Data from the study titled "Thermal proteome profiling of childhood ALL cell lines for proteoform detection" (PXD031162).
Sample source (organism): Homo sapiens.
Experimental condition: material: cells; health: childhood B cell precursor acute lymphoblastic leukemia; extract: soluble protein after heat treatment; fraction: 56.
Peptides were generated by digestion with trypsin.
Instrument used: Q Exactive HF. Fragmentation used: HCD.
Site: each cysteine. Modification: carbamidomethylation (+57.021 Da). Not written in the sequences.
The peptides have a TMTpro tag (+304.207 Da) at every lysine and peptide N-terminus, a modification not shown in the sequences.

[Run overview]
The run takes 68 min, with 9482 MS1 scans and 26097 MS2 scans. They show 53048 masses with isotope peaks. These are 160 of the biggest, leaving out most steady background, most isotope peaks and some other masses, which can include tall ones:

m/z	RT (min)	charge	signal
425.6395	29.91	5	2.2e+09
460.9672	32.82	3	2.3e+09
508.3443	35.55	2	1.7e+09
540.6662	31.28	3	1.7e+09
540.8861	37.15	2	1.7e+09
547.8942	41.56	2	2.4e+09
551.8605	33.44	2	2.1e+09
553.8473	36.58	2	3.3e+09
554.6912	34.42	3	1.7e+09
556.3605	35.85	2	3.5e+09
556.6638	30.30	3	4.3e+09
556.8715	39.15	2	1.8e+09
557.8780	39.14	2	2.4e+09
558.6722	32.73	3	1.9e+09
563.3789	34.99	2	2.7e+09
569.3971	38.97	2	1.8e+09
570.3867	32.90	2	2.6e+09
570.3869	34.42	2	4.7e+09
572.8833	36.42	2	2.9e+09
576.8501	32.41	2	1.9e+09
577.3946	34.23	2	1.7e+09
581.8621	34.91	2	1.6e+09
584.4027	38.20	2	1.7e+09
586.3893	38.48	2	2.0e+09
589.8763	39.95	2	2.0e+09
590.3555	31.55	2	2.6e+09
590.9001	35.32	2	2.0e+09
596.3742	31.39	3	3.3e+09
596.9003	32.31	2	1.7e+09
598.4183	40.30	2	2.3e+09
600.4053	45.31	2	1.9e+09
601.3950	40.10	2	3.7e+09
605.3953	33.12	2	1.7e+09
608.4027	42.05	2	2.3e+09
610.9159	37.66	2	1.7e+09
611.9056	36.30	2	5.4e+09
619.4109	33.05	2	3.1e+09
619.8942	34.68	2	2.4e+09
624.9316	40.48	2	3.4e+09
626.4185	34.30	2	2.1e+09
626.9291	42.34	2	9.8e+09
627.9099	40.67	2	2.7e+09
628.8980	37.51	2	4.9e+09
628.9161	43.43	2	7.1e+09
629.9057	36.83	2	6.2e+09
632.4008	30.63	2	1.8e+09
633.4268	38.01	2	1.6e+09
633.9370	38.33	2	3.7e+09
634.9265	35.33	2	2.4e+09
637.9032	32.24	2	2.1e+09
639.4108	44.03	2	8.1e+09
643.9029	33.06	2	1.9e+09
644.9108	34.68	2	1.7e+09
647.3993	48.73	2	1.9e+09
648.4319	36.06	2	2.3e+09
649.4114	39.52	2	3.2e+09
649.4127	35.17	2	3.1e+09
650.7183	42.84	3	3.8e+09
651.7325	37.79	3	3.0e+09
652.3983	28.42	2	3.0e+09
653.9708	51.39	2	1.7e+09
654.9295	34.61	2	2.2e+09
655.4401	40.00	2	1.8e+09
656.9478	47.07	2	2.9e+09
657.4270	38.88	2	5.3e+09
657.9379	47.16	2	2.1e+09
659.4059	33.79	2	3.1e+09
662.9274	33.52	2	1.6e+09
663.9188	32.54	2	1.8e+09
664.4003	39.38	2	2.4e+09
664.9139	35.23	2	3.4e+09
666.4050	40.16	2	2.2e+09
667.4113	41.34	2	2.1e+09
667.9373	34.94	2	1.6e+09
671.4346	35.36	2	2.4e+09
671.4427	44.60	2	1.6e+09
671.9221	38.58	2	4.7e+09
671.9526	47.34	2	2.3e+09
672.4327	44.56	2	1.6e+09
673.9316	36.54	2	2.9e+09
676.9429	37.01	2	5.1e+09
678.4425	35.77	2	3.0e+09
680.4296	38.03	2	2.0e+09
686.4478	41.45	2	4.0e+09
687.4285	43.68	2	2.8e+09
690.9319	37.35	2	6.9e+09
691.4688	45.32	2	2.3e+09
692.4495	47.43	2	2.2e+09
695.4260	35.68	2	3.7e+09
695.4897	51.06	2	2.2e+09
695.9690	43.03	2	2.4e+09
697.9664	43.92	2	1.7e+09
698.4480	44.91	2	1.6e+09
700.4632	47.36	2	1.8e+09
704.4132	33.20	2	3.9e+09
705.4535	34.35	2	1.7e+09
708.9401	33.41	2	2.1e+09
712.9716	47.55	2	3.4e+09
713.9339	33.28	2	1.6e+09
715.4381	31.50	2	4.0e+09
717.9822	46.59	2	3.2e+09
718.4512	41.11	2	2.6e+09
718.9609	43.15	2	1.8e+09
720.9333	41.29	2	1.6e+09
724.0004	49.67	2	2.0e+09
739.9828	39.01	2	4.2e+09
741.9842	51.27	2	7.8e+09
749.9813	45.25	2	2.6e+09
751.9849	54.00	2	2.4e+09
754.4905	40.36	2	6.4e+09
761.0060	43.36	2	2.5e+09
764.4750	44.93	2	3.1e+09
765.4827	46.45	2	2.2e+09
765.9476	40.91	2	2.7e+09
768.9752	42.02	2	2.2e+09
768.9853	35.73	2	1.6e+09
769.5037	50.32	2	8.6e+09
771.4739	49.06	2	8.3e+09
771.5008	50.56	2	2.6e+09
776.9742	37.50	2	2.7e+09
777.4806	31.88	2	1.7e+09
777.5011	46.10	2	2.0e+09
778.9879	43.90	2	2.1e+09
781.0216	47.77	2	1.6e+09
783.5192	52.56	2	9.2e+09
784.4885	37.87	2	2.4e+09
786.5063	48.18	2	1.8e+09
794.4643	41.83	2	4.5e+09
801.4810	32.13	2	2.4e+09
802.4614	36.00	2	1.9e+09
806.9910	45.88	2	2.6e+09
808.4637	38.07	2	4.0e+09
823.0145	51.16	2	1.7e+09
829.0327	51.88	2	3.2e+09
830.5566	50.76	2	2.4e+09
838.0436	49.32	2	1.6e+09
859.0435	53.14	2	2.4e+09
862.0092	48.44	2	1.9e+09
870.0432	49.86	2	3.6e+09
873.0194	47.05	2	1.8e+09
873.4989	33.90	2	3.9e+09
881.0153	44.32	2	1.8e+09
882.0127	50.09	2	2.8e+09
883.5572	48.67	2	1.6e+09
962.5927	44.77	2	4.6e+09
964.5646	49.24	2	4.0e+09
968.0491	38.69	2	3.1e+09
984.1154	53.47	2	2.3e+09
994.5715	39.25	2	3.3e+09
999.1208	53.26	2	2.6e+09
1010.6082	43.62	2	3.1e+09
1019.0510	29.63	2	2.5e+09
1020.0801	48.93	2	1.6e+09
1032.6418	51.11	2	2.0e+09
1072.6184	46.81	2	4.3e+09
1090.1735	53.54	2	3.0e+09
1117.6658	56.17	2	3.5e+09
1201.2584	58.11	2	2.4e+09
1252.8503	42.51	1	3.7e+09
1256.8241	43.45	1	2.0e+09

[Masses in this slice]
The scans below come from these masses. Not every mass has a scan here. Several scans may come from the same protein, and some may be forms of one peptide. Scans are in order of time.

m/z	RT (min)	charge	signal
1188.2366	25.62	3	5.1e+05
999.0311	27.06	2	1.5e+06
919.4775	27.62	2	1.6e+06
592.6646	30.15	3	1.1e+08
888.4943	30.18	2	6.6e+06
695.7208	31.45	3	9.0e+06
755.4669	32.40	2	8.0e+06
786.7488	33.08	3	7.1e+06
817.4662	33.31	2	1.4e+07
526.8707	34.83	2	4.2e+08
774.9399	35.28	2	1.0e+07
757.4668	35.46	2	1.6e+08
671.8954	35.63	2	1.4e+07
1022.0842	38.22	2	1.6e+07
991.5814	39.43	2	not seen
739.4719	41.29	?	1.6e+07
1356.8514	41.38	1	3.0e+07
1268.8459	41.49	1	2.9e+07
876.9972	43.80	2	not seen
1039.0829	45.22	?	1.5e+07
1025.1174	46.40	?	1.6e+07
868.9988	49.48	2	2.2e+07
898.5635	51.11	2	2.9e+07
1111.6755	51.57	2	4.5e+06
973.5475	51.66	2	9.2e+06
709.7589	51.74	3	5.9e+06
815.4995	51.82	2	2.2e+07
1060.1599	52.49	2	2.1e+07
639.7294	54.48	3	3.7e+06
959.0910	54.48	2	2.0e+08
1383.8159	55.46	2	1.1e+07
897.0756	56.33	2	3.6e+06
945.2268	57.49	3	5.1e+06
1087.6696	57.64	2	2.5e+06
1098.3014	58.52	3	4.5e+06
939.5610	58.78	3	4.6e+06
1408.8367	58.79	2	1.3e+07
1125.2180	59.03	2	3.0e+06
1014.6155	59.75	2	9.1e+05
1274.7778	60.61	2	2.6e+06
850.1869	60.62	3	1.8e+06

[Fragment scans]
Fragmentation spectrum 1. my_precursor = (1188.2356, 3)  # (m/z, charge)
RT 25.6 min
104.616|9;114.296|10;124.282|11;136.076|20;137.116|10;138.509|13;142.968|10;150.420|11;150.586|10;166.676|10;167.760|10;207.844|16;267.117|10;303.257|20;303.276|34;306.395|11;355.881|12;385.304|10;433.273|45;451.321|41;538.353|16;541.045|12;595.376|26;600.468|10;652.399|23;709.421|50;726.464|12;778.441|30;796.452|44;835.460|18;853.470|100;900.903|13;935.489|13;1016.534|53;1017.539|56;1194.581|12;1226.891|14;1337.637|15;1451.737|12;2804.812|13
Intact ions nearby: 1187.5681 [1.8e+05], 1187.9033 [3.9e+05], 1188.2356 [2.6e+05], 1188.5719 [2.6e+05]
Best hit: no confident match

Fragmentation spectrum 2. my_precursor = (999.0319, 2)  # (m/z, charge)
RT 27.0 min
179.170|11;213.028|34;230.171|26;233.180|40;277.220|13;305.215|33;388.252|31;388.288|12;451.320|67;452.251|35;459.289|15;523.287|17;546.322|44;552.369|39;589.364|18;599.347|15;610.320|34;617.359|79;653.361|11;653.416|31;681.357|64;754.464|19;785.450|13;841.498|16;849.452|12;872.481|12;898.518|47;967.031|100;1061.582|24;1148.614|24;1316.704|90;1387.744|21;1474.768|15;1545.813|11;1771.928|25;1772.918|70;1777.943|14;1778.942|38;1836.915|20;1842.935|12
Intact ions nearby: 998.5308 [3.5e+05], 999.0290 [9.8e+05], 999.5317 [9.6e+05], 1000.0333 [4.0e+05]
Best hit: M(ox)ASAPASYGSTTTK, very strong
Annotated peaks:
305.215	cleaved tag
451.320	y1
452.251	b1
459.289	b2-CH4SO
523.287	b2
546.322	b3-CH4SO
552.369	y2
610.320	b3
617.359	b4-CH4SO
653.361	a4
653.416	y3
681.357	b4
754.464	y4
785.450	b6-CH4SO
841.498	y5
849.452	b6
872.481	b7-CH4SO
898.518	y6
967.031	parent-CH4SO^2+
1061.582	y7
1148.614	y8
1316.704	y10
1387.744	y11
1474.768	y12
1545.813	y13

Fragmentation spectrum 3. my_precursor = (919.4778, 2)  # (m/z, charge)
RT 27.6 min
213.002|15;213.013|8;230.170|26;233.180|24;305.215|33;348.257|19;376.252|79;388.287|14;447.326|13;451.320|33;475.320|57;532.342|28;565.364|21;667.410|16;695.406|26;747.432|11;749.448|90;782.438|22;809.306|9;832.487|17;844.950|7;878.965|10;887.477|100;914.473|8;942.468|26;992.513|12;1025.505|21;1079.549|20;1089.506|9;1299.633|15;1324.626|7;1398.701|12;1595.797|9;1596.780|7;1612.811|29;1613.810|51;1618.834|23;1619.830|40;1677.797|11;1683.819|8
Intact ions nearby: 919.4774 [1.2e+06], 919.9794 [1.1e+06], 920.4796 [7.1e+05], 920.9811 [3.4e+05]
Best hit: AVGYSCM(ox)PSNK, very strong
Annotated peaks:
305.215	cleaved tag
348.257	a1
376.252	b1
447.326	a2
451.320	y1
475.320	b2
532.342	b3
565.364	y2
667.410	a4
695.406	b4
749.448	y4
782.438	b5
832.487	y5-CH4SO
887.477	parent-CH4SO^2+
914.473	a6
942.468	b6
992.513	y6-CH4SO
1025.505	b7-CH4SO
1079.549	y7-CH4SO
1089.506	b7
1299.633	y9-CH4SO
1398.701	y10-CH4SO

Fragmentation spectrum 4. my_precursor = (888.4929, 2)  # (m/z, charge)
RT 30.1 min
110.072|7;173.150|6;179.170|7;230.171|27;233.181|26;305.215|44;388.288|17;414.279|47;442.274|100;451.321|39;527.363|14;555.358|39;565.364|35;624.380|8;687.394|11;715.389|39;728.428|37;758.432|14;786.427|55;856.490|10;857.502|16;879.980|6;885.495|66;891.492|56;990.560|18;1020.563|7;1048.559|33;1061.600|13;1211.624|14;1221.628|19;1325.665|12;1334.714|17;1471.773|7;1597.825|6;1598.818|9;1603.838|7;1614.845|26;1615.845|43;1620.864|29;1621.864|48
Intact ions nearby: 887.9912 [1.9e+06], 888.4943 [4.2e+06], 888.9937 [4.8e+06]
Best hit: HLCAVYYNK, very strong
Annotated peaks:
110.072	imm. H
305.215	cleaved tag
414.279	a1
442.274	b1
451.321	y1
527.363	a2
555.358	b2
565.364	y2
687.394	a3
715.389	b3
728.428	y3
758.432	a4
786.427	b4
857.502	a5
879.980	parent-NH3^2+
885.495	b5
891.492	y4
990.560	y5
1020.563	a6
1048.559	b6
1061.600	y6
1211.624	b7
1221.628	y7
1325.665	b8
1334.714	y8

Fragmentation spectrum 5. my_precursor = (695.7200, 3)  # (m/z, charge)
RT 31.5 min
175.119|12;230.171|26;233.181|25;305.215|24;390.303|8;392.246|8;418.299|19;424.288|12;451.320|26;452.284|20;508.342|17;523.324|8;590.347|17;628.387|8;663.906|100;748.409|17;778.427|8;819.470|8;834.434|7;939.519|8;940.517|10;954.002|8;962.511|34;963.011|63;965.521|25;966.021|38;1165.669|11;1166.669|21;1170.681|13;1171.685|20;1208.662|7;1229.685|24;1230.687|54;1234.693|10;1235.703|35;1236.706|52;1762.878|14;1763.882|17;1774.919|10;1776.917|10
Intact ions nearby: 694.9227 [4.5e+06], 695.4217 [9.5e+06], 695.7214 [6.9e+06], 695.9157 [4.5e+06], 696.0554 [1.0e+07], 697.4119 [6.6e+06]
Best hit: IGDTSVSYKYTSR, strong
Annotated peaks:
175.119	y1
305.215	cleaved tag
390.303	a1
418.299	b1
590.347	b3
748.409	y10^2+
778.427	b5
834.434	y12^2+
1208.662	y7

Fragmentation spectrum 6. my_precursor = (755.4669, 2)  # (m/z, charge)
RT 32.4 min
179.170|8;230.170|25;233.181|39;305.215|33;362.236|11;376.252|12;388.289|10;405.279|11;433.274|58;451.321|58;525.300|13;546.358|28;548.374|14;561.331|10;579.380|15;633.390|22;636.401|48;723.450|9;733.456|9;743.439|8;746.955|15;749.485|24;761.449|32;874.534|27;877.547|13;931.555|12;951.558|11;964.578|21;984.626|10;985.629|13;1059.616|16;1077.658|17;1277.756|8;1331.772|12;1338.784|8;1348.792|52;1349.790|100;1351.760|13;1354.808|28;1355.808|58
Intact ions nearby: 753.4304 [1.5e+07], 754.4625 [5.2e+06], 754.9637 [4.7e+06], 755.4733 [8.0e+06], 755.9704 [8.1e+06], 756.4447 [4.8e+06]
Best hit: QLSQLGQK, very strong
Annotated peaks:
305.215	cleaved tag
405.279	a1
433.274	b1
451.321	y1
546.358	b2
579.380	y2
633.390	b3
636.401	y3
733.456	a4
743.439	b4-H2O
746.955	parent-NH3^2+
749.485	y4
761.449	b4
874.534	b5
877.547	y5
931.555	b6
964.578	y6
1059.616	b7
1077.658	y7

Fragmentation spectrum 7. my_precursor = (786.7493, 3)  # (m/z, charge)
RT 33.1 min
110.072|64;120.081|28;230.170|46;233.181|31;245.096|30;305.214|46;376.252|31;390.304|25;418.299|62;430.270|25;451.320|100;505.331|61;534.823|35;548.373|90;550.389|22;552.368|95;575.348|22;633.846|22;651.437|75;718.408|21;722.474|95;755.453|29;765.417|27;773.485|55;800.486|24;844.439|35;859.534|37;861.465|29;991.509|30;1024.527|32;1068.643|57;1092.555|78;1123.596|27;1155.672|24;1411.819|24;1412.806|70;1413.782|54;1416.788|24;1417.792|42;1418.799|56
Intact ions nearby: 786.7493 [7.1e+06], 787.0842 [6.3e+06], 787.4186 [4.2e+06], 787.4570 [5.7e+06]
Best hit: TYSTSFTPM(ox)YHAVTK, very strong
Annotated peaks:
110.072	imm. H
120.081	imm. F
305.214	cleaved tag
430.270	y5^2+
451.320	y1
552.368	y2
633.846	y8^2+
651.437	y3
722.474	y4
765.417	parent-CH4SO^3+
844.439	b5
859.534	y5
991.509	b6
1092.555	b7

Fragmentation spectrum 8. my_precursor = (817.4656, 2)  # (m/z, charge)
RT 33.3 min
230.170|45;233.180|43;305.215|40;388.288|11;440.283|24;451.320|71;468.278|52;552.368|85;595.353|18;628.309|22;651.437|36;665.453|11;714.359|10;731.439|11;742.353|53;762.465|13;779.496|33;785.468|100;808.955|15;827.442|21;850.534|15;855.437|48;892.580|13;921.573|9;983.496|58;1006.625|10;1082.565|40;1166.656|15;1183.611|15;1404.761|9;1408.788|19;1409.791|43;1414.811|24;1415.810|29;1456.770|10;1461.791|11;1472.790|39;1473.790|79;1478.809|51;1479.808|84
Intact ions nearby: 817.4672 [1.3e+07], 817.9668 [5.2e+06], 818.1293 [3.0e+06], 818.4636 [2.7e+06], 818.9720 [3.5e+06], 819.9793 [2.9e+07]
Best hit: GGM(ox)FAGQLTK, strong
Annotated peaks:
305.215	cleaved tag
451.320	y1
552.368	y2
665.453	y3
785.468	parent-CH4SO^2+
808.955	parent-NH3^2+
850.534	y5
921.573	y6
1082.565	b8
1183.611	b9

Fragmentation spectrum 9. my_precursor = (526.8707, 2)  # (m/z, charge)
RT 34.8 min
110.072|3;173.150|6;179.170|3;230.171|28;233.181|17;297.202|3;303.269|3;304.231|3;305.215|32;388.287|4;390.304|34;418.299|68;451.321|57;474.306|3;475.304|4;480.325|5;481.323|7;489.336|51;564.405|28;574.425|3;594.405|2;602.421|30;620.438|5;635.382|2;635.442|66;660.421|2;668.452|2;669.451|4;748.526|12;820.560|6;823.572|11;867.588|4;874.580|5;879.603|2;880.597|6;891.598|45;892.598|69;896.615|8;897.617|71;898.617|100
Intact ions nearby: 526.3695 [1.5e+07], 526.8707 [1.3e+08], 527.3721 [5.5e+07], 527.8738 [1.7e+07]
Best hit: unassigned

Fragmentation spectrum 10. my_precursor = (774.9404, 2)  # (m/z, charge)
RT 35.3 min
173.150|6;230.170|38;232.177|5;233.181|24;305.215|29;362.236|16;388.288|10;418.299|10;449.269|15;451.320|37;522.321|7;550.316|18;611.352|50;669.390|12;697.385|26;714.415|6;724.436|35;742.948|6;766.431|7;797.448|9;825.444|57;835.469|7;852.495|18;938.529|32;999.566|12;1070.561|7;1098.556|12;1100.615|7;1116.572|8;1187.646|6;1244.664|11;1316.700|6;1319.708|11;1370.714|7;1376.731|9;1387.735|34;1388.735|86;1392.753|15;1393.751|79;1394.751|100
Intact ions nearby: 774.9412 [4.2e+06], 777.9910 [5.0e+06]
Best hit: GSTFQLCK, very strong
Annotated peaks:
305.215	cleaved tag
362.236	b1
449.269	b2
451.320	y1
522.321	a3
550.316	b3
611.352	y2
669.390	a4
697.385	b4
724.436	y3
766.431	parent-NH3^2+
797.448	a5
825.444	b5
835.469	y4-NH3
852.495	y4
938.529	b6
999.566	y5
1070.561	a7
1098.556	b7
1100.615	y6
1187.646	y7

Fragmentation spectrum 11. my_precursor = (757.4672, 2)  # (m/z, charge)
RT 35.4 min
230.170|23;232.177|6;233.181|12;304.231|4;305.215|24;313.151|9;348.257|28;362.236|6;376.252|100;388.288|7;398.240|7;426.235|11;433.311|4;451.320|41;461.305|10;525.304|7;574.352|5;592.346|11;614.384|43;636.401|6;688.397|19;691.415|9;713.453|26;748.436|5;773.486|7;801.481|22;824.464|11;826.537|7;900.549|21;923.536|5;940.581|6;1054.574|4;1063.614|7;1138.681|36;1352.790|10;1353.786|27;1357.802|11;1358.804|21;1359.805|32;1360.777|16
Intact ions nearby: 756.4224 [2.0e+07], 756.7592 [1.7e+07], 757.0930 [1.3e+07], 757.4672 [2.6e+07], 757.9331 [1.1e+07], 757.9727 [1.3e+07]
Best hit: APTNIVYK, very strong
Annotated peaks:
305.215	cleaved tag
313.151	internal-PTN
348.257	a1
376.252	b1
426.235	internal-PTNI
433.311	y1-H2O
451.320	y1
525.304	internal-PTNIV
574.352	b3
614.384	y2
688.397	b4
713.453	y3
773.486	a5
801.481	b5
826.537	y4
900.549	b6
940.581	y5
1063.614	b7
1138.681	y7

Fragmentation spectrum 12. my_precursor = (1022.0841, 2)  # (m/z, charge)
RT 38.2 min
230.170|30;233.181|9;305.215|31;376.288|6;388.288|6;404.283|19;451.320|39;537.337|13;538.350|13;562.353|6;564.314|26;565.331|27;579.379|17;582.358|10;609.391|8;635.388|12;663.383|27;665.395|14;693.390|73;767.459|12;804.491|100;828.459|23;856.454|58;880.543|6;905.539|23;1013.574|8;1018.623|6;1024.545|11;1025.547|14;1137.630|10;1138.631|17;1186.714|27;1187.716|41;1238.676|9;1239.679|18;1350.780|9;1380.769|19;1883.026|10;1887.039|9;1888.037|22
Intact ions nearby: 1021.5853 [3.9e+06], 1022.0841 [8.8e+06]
Best hit: VCVPSSASALGTASK, strong
Annotated peaks:
305.215	cleaved tag
376.288	a1
404.283	b1
451.320	y1
538.350	y2
564.314	b2
609.391	y3
635.388	a3
663.383	b3
767.459	y5
880.543	y6
1380.769	y12
Probably mixed in: PYQYPALTPEQK [z=2] - b2 565.331, y2 579.379, b3 693.390, b4 856.454, b6 1024.545, b7 1137.630, b8 1238.676

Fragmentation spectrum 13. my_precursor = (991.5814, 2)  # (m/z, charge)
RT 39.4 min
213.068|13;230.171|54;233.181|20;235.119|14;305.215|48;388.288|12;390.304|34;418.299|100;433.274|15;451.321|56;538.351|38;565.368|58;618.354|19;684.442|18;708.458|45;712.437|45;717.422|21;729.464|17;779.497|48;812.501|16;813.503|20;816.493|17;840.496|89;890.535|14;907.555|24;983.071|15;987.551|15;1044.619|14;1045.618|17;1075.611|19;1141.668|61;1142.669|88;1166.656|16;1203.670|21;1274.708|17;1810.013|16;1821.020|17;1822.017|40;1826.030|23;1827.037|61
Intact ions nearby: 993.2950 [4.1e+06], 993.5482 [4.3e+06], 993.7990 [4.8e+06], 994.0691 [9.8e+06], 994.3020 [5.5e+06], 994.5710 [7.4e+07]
Best hit: LFFQPHQAGLSK selected as M+1, very strong
Annotated peaks:
235.119	internal-PH
305.215	cleaved tag
390.304	a1
418.299	b1
451.321	y1
538.351	y2
565.368	b2
684.442	a3
708.458	y4
712.437	b3
779.497	y5
812.501	a4
813.503	a4 iso1
840.496	b4
890.535	y6-NH3
907.555	y6
1044.619	y7
1045.618	y7 iso1
1141.668	y8
1142.669	y8 iso1

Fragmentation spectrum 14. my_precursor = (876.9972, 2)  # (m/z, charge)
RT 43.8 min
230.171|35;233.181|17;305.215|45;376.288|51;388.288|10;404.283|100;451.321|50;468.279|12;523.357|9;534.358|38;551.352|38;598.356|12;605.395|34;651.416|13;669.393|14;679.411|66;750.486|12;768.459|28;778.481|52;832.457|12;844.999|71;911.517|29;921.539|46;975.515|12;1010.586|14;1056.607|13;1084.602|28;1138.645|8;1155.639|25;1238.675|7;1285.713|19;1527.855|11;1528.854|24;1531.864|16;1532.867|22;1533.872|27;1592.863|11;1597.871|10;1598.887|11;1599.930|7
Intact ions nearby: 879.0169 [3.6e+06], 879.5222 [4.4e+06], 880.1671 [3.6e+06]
Best hit: VFQVE(me)YAM(ox)K, strong
Annotated peaks:
305.215	cleaved tag
376.288	a1
404.283	b1
451.321	y1
523.357	a2
534.358	y2-CH4SO
551.352	b2
598.356	y2
605.395	y3-CH4SO
651.416	a3
669.393	y3
679.411	b3
750.486	a4
768.459	y4-CH4SO
778.481	b4
832.457	y4
844.999	parent-CH4SO^2+
911.517	y5-CH4SO
921.539	b5
975.515	y5
1010.586	y6-CH4SO
1056.607	a6
1084.602	b6
1138.645	y7-CH4SO
1155.639	b7
1238.675	b8-CH4SO
1285.713	y8-CH4SO

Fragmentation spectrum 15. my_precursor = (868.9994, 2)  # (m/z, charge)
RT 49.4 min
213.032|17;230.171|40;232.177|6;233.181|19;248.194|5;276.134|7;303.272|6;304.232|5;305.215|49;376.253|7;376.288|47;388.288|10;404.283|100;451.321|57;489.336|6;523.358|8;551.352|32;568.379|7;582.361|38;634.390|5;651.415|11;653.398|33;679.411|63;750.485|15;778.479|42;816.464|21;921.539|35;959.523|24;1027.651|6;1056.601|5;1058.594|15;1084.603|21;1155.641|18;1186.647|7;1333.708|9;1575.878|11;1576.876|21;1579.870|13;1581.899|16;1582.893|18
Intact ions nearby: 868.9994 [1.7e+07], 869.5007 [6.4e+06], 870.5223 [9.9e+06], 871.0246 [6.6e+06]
Relative to scan 14, the neutral mass is about 16.00 Da lighter. Recurring here: scan 14's b1, b2, b3, b4, b5, b6, b7 and y1. Shifted by that mass: scan 14's y2 to 582.361, y3 to 653.398, y4 to 816.464, y5 to 959.523.
Best hit: VFQVE(me)YAMK, strong
Annotated peaks:
276.134	internal-FQ
305.215	cleaved tag
376.288	a1
404.283	b1
451.321	y1
523.358	a2
551.352	b2
582.361	y2
651.415	a3
653.398	y3
679.411	b3
750.485	a4
778.479	b4
816.464	y4
921.539	b5
959.523	y5
1056.601	a6
1058.594	y6
1084.603	b6
1155.641	b7
1186.647	y7
1333.708	y8

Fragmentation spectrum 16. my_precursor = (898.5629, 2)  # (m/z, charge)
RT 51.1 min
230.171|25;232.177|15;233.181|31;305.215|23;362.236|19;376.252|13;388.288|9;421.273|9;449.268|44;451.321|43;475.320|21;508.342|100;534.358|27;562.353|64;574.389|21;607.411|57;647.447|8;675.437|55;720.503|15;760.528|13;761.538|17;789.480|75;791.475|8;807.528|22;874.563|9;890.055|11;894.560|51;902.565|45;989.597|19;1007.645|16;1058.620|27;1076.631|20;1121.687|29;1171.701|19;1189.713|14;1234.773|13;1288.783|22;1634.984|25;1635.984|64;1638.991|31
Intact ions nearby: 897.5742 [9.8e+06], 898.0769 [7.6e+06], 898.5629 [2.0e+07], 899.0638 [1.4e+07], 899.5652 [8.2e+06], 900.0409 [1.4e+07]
Best hit: GSIINISSIVGK, very strong
Annotated peaks:
305.215	cleaved tag
362.236	b1
421.273	a2
449.268	b2
451.321	y1
508.342	y2
534.358	a3
562.353	b3
607.411	y3
647.447	a4
675.437	b4
789.480	b5
807.528	y5
890.055	parent-NH3^2+
894.560	y6
902.565	b6
989.597	b7
1007.645	y7
1058.620	b8-H2O
1076.631	b8
1121.687	y8
1171.701	b9-H2O
1189.713	b9
1234.773	y9
1288.783	b10

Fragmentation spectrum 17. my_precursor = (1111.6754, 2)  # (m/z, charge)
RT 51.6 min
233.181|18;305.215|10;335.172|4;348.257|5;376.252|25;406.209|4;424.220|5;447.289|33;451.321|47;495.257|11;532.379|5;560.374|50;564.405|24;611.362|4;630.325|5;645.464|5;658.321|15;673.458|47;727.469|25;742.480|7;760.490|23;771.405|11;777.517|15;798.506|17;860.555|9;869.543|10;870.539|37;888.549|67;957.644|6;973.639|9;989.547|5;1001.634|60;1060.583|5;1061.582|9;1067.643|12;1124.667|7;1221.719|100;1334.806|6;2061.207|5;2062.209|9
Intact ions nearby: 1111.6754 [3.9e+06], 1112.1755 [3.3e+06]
Best hit: AALLSQIPGPTAAYIK, very strong
Annotated peaks:
305.215	cleaved tag
348.257	a1
376.252	b1
424.220	internal-PGPTA
447.289	b2
451.321	y1
495.257	internal-PGPTAA
532.379	a3
560.374	b3
564.405	y2
611.362	y9^2+
645.464	a4
673.458	b4
727.469	y3
742.480	b5-H2O
760.490	b5
798.506	y4
860.555	a6
869.543	y5
870.539	b6-H2O
888.549	b6
973.639	a7
1001.634	b7
1067.643	y7
1124.667	y8
1221.719	y9
1334.806	y10

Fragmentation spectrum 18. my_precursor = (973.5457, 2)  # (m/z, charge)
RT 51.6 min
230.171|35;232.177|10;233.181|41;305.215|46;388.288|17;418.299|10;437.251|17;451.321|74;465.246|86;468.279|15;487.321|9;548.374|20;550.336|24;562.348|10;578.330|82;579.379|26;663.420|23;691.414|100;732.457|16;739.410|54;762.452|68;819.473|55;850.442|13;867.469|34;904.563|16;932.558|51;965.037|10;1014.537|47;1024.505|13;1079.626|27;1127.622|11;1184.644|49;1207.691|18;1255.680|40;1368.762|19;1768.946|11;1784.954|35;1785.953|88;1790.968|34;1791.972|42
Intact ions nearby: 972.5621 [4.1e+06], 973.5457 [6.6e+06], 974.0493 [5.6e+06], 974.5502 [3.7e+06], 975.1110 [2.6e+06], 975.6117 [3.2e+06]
Best hit: CLLAGLFQCQK, very strong
Annotated peaks:
305.215	cleaved tag
437.251	a1
451.321	y1
465.246	b1
550.336	a2
562.348	y2-NH3
578.330	b2
579.379	y2
663.420	a3
691.414	b3
739.410	y3
762.452	b4
819.473	b5
850.442	y4-NH3
867.469	y4
904.563	a6
932.558	b6
965.037	parent-NH3^2+
1014.537	y5
1079.626	b7
1127.622	y6
1184.644	y7
1207.691	b8
1255.680	y8
1368.762	y9

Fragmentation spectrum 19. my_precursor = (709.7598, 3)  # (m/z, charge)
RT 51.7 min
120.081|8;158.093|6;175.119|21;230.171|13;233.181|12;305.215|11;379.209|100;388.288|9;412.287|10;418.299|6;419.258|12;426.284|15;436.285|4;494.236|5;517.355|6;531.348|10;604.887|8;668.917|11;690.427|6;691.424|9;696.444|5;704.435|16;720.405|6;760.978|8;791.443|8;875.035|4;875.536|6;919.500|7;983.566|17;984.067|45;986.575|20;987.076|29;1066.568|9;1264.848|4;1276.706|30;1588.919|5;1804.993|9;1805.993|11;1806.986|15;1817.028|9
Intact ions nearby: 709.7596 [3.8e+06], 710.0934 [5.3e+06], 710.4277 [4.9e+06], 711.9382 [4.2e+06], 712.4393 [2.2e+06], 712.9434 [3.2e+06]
Best hit: NKPLFQALIDGFR, very strong
Annotated peaks:
120.081	imm. F
158.093	y1-NH3
175.119	y1
305.215	cleaved tag
379.209	y3
419.258	b1
426.284	b2^2+
494.236	y4
531.348	b4^2+
604.887	b5^2+
668.917	b6^2+
704.435	b7^2+
720.405	y6
760.978	b8^2+
791.443	y7
875.035	b10^2+
875.536	b10^2+ iso1
919.500	y8
1066.568	y9
1276.706	y11

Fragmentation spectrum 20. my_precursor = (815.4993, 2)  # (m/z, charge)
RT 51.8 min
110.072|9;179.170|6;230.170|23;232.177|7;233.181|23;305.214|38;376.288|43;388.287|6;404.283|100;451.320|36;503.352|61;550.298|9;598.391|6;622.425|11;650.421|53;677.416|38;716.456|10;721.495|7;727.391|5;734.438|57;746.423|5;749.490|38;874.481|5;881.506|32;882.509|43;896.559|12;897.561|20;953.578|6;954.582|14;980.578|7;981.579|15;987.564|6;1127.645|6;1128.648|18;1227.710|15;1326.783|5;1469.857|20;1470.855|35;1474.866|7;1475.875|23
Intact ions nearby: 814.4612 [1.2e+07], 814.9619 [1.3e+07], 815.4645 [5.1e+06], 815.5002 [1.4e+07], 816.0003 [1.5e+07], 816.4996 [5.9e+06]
Best hit: unidentified

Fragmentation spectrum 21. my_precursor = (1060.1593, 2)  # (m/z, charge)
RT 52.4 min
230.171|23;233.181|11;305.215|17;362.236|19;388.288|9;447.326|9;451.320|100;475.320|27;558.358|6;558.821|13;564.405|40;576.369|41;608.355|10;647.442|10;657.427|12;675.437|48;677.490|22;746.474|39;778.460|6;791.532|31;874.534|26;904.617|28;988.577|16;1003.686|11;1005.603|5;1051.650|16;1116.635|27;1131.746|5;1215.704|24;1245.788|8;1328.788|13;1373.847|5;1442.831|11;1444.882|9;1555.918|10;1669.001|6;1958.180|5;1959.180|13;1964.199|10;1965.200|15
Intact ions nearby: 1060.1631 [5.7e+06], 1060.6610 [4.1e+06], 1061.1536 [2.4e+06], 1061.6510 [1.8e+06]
Best hit: GLTVAQNQVLNLIK, very strong
Annotated peaks:
305.215	cleaved tag
362.236	b1
447.326	a2
451.320	y1
475.320	b2
558.358	b3-H2O
564.405	y2
576.369	b3
647.442	a4
657.427	b4-H2O
675.437	b4
677.490	y3
746.474	b5
791.532	y4
874.534	b6
904.617	y5
988.577	b7
1003.686	y6
1051.650	parent-NH3^2+
1116.635	b8
1131.746	y7
1215.704	b9
1245.788	y8
1328.788	b10
1373.847	y9
1442.831	b11
1444.882	y10
1555.918	b12
1669.001	b13

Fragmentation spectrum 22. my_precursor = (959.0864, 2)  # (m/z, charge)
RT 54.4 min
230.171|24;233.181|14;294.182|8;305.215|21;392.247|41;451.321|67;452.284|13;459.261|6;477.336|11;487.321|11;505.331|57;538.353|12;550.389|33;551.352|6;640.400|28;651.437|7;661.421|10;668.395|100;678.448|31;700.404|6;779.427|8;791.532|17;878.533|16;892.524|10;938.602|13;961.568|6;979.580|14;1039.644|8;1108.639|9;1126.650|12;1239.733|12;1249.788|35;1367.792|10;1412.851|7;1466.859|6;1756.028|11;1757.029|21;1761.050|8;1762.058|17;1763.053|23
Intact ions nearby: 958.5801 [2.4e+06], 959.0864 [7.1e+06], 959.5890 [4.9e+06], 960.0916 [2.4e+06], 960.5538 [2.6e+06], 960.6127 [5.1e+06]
Best hit: SLYPLTFIQVK, very strong
Annotated peaks:
305.215	cleaved tag
392.247	b1
451.321	y1
459.261	internal-PLTF
477.336	a2
487.321	b2-H2O
505.331	b2
550.389	y2
640.400	a3
661.421	y3-NH3
668.395	b3
678.448	y3
700.404	internal-PLTFIQ
791.532	y4
878.533	b5
938.602	y5
961.568	b6-H2O
979.580	b6
1039.644	y6
1108.639	b7-H2O
1126.650	b7
1239.733	b8
1249.788	y8
1367.792	b9
1412.851	y9
1466.859	b10

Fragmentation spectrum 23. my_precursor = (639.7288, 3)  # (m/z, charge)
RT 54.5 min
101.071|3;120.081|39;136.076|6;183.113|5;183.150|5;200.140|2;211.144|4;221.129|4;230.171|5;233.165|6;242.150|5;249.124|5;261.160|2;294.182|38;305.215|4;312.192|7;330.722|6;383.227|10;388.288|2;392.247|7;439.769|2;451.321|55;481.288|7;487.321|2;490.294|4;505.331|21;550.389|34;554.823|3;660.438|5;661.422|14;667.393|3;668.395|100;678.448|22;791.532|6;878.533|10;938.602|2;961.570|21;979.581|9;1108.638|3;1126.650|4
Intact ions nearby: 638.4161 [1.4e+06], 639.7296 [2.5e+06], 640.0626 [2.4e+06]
Same neutral mass as scan 22, at another charge and at about the same time. Shared peaks include scan 22's b5, b6, b7, y1, y2, y3, y4 and y5.
Best hit: SLYPLTFIQVK, very strong
Annotated peaks:
101.071	imm. Q
120.081	imm. F
136.076	imm. Y
183.150	internal-PL-CO
211.144	internal-PL
221.129	internal-TF-CO
233.165	internal-FI-CO
242.150	internal-IQ
249.124	internal-TF
261.160	internal-FI
294.182	internal-PLT-H2O
305.215	cleaved tag
312.192	internal-PLT
392.247	b1
451.321	y1
487.321	b2-H2O
505.331	b2
550.389	y2
660.438	y3-H2O
661.422	y3-NH3
668.395	b3
678.448	y3
791.532	y4
878.533	b5
938.602	y5
961.570	b6-H2O
979.581	b6
1108.638	b7-H2O
1126.650	b7

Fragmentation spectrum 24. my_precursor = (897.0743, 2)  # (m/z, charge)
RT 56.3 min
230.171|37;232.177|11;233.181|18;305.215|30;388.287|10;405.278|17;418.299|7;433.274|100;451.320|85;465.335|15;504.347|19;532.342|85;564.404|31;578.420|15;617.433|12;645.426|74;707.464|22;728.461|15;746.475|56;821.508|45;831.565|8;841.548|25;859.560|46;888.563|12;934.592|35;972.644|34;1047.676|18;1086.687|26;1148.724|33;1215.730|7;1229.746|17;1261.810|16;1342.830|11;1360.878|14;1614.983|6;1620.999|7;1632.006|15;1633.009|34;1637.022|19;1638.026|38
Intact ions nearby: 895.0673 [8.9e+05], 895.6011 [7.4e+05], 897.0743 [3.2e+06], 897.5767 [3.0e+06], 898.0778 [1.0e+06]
Best hit: QVITLLNE(me)LK, strong
Annotated peaks:
305.215	cleaved tag
405.278	a1
433.274	b1
451.320	y1
504.347	a2
532.342	b2
564.404	y2
617.433	a3
645.426	b3
707.464	y3
728.461	b4-H2O
746.475	b4
821.508	y4
831.565	a5
841.548	b5-H2O
859.560	b5
888.563	parent-NH3^2+
934.592	y5
972.644	b6
1047.676	y6
1086.687	b7
1148.724	y7
1229.746	b8
1261.810	y8
1342.830	b9
1360.878	y9

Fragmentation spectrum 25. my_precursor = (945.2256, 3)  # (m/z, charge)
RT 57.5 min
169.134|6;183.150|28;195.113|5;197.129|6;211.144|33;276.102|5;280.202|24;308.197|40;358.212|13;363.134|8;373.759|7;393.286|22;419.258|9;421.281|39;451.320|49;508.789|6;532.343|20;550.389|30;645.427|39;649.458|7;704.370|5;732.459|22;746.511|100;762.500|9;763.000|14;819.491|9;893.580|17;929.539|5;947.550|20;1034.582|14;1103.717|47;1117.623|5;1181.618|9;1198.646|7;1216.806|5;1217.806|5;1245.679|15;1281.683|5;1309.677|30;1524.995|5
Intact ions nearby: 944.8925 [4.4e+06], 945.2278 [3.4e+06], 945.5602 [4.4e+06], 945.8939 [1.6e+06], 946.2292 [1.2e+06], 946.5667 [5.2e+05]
Best hit: NILSSQSM(ox)QPPIIPLFPVVK selected as M+1, very strong
Annotated peaks:
169.134	internal-PV-CO
183.150	internal-PI-CO
195.113	internal-PP
197.129	internal-PV
211.144	internal-PI
276.102	internal-M(ox)Q
308.197	internal-PPI
358.212	internal-PLF
363.134	internal-QSM(ox)
373.759	y4^2+
419.258	b1
421.281	internal-PPII
451.320	y1
532.343	b2
550.389	y2
645.427	b3
649.458	y3
732.459	b4
746.511	y4
762.500	y11^2+
763.000	y11^2+ iso1
819.491	b5
893.580	y5
929.539	b6-H2O
947.550	b6
1034.582	b7
1103.717	y7
1117.623	b8-CH4SO
1181.618	b8
1216.806	y8
1217.806	y8 iso1
1245.679	b9-CH4SO
1281.683	a9
1309.677	b9

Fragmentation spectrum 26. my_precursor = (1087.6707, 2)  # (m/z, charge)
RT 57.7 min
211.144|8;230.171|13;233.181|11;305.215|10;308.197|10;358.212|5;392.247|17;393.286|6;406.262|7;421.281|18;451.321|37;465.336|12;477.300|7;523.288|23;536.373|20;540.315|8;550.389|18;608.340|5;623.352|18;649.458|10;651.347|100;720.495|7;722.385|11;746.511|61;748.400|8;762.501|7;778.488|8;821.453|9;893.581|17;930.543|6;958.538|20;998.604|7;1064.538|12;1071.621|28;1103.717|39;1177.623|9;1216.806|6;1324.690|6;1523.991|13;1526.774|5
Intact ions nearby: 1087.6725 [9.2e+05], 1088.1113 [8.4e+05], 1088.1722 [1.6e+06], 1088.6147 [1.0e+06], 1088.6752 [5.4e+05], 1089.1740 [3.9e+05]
Best hit: SMQPPIIPLFPVVK, very strong
Annotated peaks:
211.144	internal-PI
305.215	cleaved tag
308.197	internal-PPI
358.212	internal-PLF
392.247	b1
421.281	internal-PPII
451.321	y1
523.288	b2
550.389	y2
623.352	a3
649.458	y3
651.347	b3
746.511	y4
748.400	b4
762.501	y11^2+
893.581	y5
930.543	a6
958.538	b6
1071.621	b7
1103.717	y7
1216.806	y8
1523.991	y11

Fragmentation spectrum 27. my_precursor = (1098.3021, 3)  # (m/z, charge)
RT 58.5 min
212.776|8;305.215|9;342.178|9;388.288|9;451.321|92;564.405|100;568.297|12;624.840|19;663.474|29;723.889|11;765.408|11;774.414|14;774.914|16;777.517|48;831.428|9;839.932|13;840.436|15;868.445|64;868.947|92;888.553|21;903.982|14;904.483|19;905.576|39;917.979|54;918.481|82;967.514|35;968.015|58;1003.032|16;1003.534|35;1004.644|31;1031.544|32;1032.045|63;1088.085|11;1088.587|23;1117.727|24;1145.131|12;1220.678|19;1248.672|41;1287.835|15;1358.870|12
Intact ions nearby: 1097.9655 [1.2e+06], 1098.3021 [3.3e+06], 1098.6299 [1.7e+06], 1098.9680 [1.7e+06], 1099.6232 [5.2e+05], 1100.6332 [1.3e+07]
Best hit: REGVCAASLPTTMGVVAGILVQNVLK selected as M+1, very strong
Annotated peaks:
305.215	cleaved tag
342.178	internal-VQN
451.321	y1
564.405	y2
568.297	b8^2+
624.840	b9^2+
663.474	y3
723.889	b11^2+
765.408	b12-H2O^2+
774.414	b12^2+
774.914	b12^2+ iso1
777.517	y4
831.428	b13-NH3^2+
839.932	b13^2+
840.436	b13^2+ iso1
868.445	b14^2+
868.947	b14^2+ iso1
888.553	y5-NH3
905.576	y5
917.979	b15^2+
918.481	b15^2+ iso1
967.514	b16^2+
968.015	b16^2+ iso1
1003.032	b17^2+
1003.534	b17^2+ iso1
1004.644	y6
1031.544	b18^2+
1032.045	b18^2+ iso1
1088.085	b19^2+
1088.587	b19^2+ iso1
1117.727	y7
1220.678	a9
1248.672	b9
1287.835	y9
1358.870	y10

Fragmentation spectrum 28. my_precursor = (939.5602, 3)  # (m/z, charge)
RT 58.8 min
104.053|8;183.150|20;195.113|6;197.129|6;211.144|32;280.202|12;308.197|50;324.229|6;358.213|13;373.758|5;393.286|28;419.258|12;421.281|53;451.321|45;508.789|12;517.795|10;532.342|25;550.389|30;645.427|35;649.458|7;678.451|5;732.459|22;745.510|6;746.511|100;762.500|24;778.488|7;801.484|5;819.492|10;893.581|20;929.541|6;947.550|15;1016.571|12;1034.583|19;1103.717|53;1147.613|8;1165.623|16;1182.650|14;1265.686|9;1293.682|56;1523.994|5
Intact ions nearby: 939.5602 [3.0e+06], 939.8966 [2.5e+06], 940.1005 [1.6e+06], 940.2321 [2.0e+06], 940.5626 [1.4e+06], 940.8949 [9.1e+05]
Against scan 26, this peptide measures about 642.33 Da heavier. The peaks in common include scan 26's y1, y2, y3, y4, y5, y7, y11 and y11^2+. Shifted by that mass: scan 26's b1 to 1034.583 (b7 here), b2 to 1165.623 (b8 here), b3 to 1293.682 (b9 here).
Best hit: NILSSQSMQPPIIPLFPVVK, very strong
Annotated peaks:
104.053	imm. M
183.150	internal-PI-CO
195.113	internal-PP
197.129	internal-PV
211.144	internal-PI
308.197	internal-PPI
324.229	internal-PII
358.213	internal-PLF
373.758	y4^2+
419.258	b1
421.281	internal-PPII
451.321	y1
532.342	b2
550.389	y2
645.427	b3
649.458	y3
732.459	b4
746.511	y4
762.500	y11^2+
801.484	b5-H2O
819.492	b5
893.581	y5
929.541	b6-H2O
947.550	b6
1016.571	b7-H2O
1034.583	b7
1103.717	y7
1147.613	b8-H2O
1165.623	b8
1265.686	a9
1293.682	b9
1523.994	y11

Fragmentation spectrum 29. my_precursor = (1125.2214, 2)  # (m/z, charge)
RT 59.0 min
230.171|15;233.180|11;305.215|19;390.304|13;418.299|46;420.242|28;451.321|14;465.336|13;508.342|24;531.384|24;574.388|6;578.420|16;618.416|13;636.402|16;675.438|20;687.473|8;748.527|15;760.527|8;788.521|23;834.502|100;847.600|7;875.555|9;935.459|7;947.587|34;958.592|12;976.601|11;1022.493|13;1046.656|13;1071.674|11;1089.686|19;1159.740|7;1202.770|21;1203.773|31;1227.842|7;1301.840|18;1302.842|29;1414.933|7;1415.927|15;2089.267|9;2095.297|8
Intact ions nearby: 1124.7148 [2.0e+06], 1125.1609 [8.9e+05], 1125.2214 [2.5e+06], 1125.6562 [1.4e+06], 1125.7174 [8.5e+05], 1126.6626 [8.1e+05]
Best hit: ILSGISTLLVLPTGAGK selected as M+1, strong
Annotated peaks:
305.215	cleaved tag
390.304	a1
418.299	b1
451.321	y1
508.342	y2
531.384	b2
618.416	b3
636.402	y4
675.438	b4
760.527	a5
788.521	b5
834.502	y6
875.555	b6
947.587	y7
958.592	b7-H2O
976.601	b7
1046.656	y8
1071.674	b8-H2O
1089.686	b8
1159.740	y9
1202.770	b9
1203.773	b9 iso1
1301.840	b10
1302.842	b10 iso1
1414.933	b11
1415.927	b11 iso1

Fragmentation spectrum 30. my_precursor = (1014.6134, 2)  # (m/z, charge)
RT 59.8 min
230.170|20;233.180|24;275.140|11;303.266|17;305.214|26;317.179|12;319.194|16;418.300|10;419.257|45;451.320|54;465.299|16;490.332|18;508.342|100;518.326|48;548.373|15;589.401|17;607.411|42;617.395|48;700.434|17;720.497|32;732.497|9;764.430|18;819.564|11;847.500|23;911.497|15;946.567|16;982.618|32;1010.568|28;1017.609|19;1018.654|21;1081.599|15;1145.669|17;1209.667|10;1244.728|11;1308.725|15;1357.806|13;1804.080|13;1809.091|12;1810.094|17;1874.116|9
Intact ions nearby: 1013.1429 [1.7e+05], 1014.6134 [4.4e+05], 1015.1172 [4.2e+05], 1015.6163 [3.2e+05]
Best hit: NVVM(ox)FVAQVLVGK, very strong
Annotated peaks:
305.214	cleaved tag
419.257	b1
451.320	y1
490.332	a2
508.342	y2
518.326	b2
589.401	a3
607.411	y3
617.395	b3
700.434	b4-CH4SO
720.497	y4
764.430	b4
819.564	y5
847.500	b5-CH4SO
911.497	b5
946.567	b6-CH4SO
982.618	parent-CH4SO^2+
1010.568	b6
1017.609	b7-CH4SO
1018.654	y7
1081.599	b7
1145.669	b8-CH4SO
1209.667	b8
1244.728	b9-CH4SO
1308.725	b9

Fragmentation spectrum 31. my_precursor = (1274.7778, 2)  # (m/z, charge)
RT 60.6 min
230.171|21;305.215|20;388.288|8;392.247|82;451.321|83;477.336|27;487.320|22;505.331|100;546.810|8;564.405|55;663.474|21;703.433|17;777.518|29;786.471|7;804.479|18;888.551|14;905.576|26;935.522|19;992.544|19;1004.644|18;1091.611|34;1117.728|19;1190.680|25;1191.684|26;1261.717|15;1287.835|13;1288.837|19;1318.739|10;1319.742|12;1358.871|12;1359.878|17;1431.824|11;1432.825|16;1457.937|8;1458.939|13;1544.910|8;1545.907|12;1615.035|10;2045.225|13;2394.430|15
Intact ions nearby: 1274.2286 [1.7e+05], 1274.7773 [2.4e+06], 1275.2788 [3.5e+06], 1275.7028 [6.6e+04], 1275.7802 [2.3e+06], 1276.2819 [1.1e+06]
Best hit: SLPTTMGVVAGILVQNVLK, very strong
Annotated peaks:
305.215	cleaved tag
392.247	b1
451.321	y1
477.336	a2
487.320	b2-H2O
505.331	b2
564.405	y2
663.474	y3
703.433	b4
777.518	y4
786.471	b5-H2O
804.479	b5
888.551	y5-NH3
905.576	y5
935.522	b6
992.544	b7
1004.644	y6
1091.611	b8
1117.728	y7
1190.680	b9
1191.684	b9 iso1
1261.717	b10
1287.835	y9
1288.837	y9 iso1
1318.739	b11
1319.742	b11 iso1
1358.871	y10
1359.878	y10 iso1
1431.824	b12
1432.825	b12 iso1
1457.937	y11
1458.939	y11 iso1
1544.910	b13
1545.907	b13 iso1

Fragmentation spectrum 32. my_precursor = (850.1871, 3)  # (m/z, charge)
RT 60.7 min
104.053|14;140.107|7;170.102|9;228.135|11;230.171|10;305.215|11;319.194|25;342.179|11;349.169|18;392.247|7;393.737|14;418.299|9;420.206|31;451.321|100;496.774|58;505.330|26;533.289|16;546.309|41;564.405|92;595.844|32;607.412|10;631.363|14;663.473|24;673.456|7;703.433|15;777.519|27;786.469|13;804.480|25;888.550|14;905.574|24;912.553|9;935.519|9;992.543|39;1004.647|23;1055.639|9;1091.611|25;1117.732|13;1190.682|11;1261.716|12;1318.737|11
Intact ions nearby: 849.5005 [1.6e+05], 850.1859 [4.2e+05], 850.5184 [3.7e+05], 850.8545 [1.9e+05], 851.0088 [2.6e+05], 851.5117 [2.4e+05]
The same neutral mass as scan 31, at another charge and at about the same time. Recurring here: that scan's b11, y1, y2, y3, y4, y5, y6 and y7.
Best hit: SLPTTMGVVAGILVQNVLK, very strong
Annotated peaks:
104.053	imm. M
228.135	internal-VQ
305.215	cleaved tag
342.179	internal-VQN
392.247	b1
451.321	y1
505.330	b2
564.405	y2
663.473	y3
703.433	b4
777.519	y4
786.469	b5-H2O
804.480	b5
888.550	y5-NH3
905.574	y5
935.519	b6
992.543	b7
1004.647	y6
1091.611	b8
1117.732	y7
1190.682	b9
1261.716	b10
1318.737	b11

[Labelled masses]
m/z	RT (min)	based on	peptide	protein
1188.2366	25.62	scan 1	unknown	-
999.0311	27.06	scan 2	M(ox)ASAPASYGSTTTK	SCFD1
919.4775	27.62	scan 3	AVGYSCM(ox)PSNK	NUP54
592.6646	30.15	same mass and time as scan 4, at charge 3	HLCAVYYNK	FARSB
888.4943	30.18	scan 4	HLCAVYYNK	FARSB
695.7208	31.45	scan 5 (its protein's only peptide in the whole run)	IGDTSVSYKYTSR	LMNB1 (rests on one peptide)
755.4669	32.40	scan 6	QLSQLGQK	SCFD1
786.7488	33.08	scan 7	TYSTSFTPM(ox)YHAVTK	GSR
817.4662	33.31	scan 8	GGM(ox)FAGQLTK	ACP6
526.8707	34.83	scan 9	unknown	-
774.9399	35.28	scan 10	GSTFQLCK	CBL (or a close relative)
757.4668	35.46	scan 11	APTNIVYK	RPA2
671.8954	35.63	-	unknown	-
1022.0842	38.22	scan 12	VCVPSSASALGTASK	CBL
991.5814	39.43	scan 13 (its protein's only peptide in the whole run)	LFFQPHQAGLSK selected as M+1	UBA5 (rests on one peptide)
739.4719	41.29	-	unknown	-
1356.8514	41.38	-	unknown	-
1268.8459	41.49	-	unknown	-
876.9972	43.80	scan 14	VFQVE(me)YAM(ox)K	PSMA3
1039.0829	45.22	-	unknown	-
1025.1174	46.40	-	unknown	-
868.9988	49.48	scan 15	VFQVE(me)YAMK	PSMA3
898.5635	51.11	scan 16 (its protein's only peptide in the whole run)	GSIINISSIVGK	HSD17B8 (rests on one peptide)
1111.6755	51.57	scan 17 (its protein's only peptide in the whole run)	AALLSQIPGPTAAYIK	PPFIBP2 (rests on one peptide)
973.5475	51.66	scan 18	CLLAGLFQCQK	ACP6
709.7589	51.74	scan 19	NKPLFQALIDGFR	CBL
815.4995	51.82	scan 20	unknown	-
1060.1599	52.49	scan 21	GLTVAQNQVLNLIK	RPA2
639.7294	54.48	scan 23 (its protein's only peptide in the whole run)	SLYPLTFIQVK	GLB1 (rests on one peptide)
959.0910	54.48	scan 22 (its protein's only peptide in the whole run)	SLYPLTFIQVK	GLB1 (rests on one peptide)
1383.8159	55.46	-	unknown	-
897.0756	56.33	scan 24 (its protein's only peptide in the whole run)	QVITLLNE(me)LK	ACAA1 (rests on one peptide)
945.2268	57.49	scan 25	NILSSQSM(ox)QPPIIPLFPVVK selected as M+1	RAPGEF6
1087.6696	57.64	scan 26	SMQPPIIPLFPVVK	RAPGEF6
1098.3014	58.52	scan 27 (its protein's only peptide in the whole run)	REGVCAASLPTTMGVVAGILVQNVLK selected as M+1	UBA5 (rests on one peptide)
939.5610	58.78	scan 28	NILSSQSMQPPIIPLFPVVK	RAPGEF6
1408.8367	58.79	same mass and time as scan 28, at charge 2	NILSSQSMQPPIIPLFPVVK	RAPGEF6
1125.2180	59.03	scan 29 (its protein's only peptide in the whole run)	ILSGISTLLVLPTGAGK selected as M+1	RECQL4 (rests on one peptide)
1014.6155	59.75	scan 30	NVVM(ox)FVAQVLVGK	ZC3HAV1
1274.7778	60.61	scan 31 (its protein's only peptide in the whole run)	SLPTTMGVVAGILVQNVLK	UBA5 (rests on one peptide)
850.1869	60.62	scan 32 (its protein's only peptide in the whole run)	SLPTTMGVVAGILVQNVLK	UBA5 (rests on one peptide)

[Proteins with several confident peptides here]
- Scans 2 and 6: 2 peptides of Sec1 family domain-containing protein 1 (SCFD1, Q8WVM8). These scans cover residues 502-515 and 635-642 of its 642 residues.
- Scans 8 and 18: 2 peptides of Lysophosphatidic acid phosphatase type 6 (ACP6, Q9NPH0). These scans cover residues 117-126 and 175-185 of its 428 residues.
- Scans 10, 12 and 19: 3 peptides of E3 ubiquitin-protein ligase CBL (CBL, P22681). These scans cover residues 321-333, 375-382 and 507-521 of its 906 residues. 1 of the peptides could also come from a close relative.
- Scans 11 and 21: 2 peptides of Replication protein A 32 kDa subunit (RPA2, P15927). These scans cover residues 86-93 and 204-217 of its 270 residues.
- Scans 13, 27, 31 and 32: 3 peptides of Ubiquitin-like modifier-activating enzyme 5 (UBA5, Q9GZZ9). These scans cover residues 116-127 and 246-271 of its 404 residues.
- Scans 25, 26 and 28: 2 peptides of Rap guanine nucleotide exchange factor 6 (RAPGEF6, Q8TEU7). These scans cover residues 998-1017 of its 1601 residues.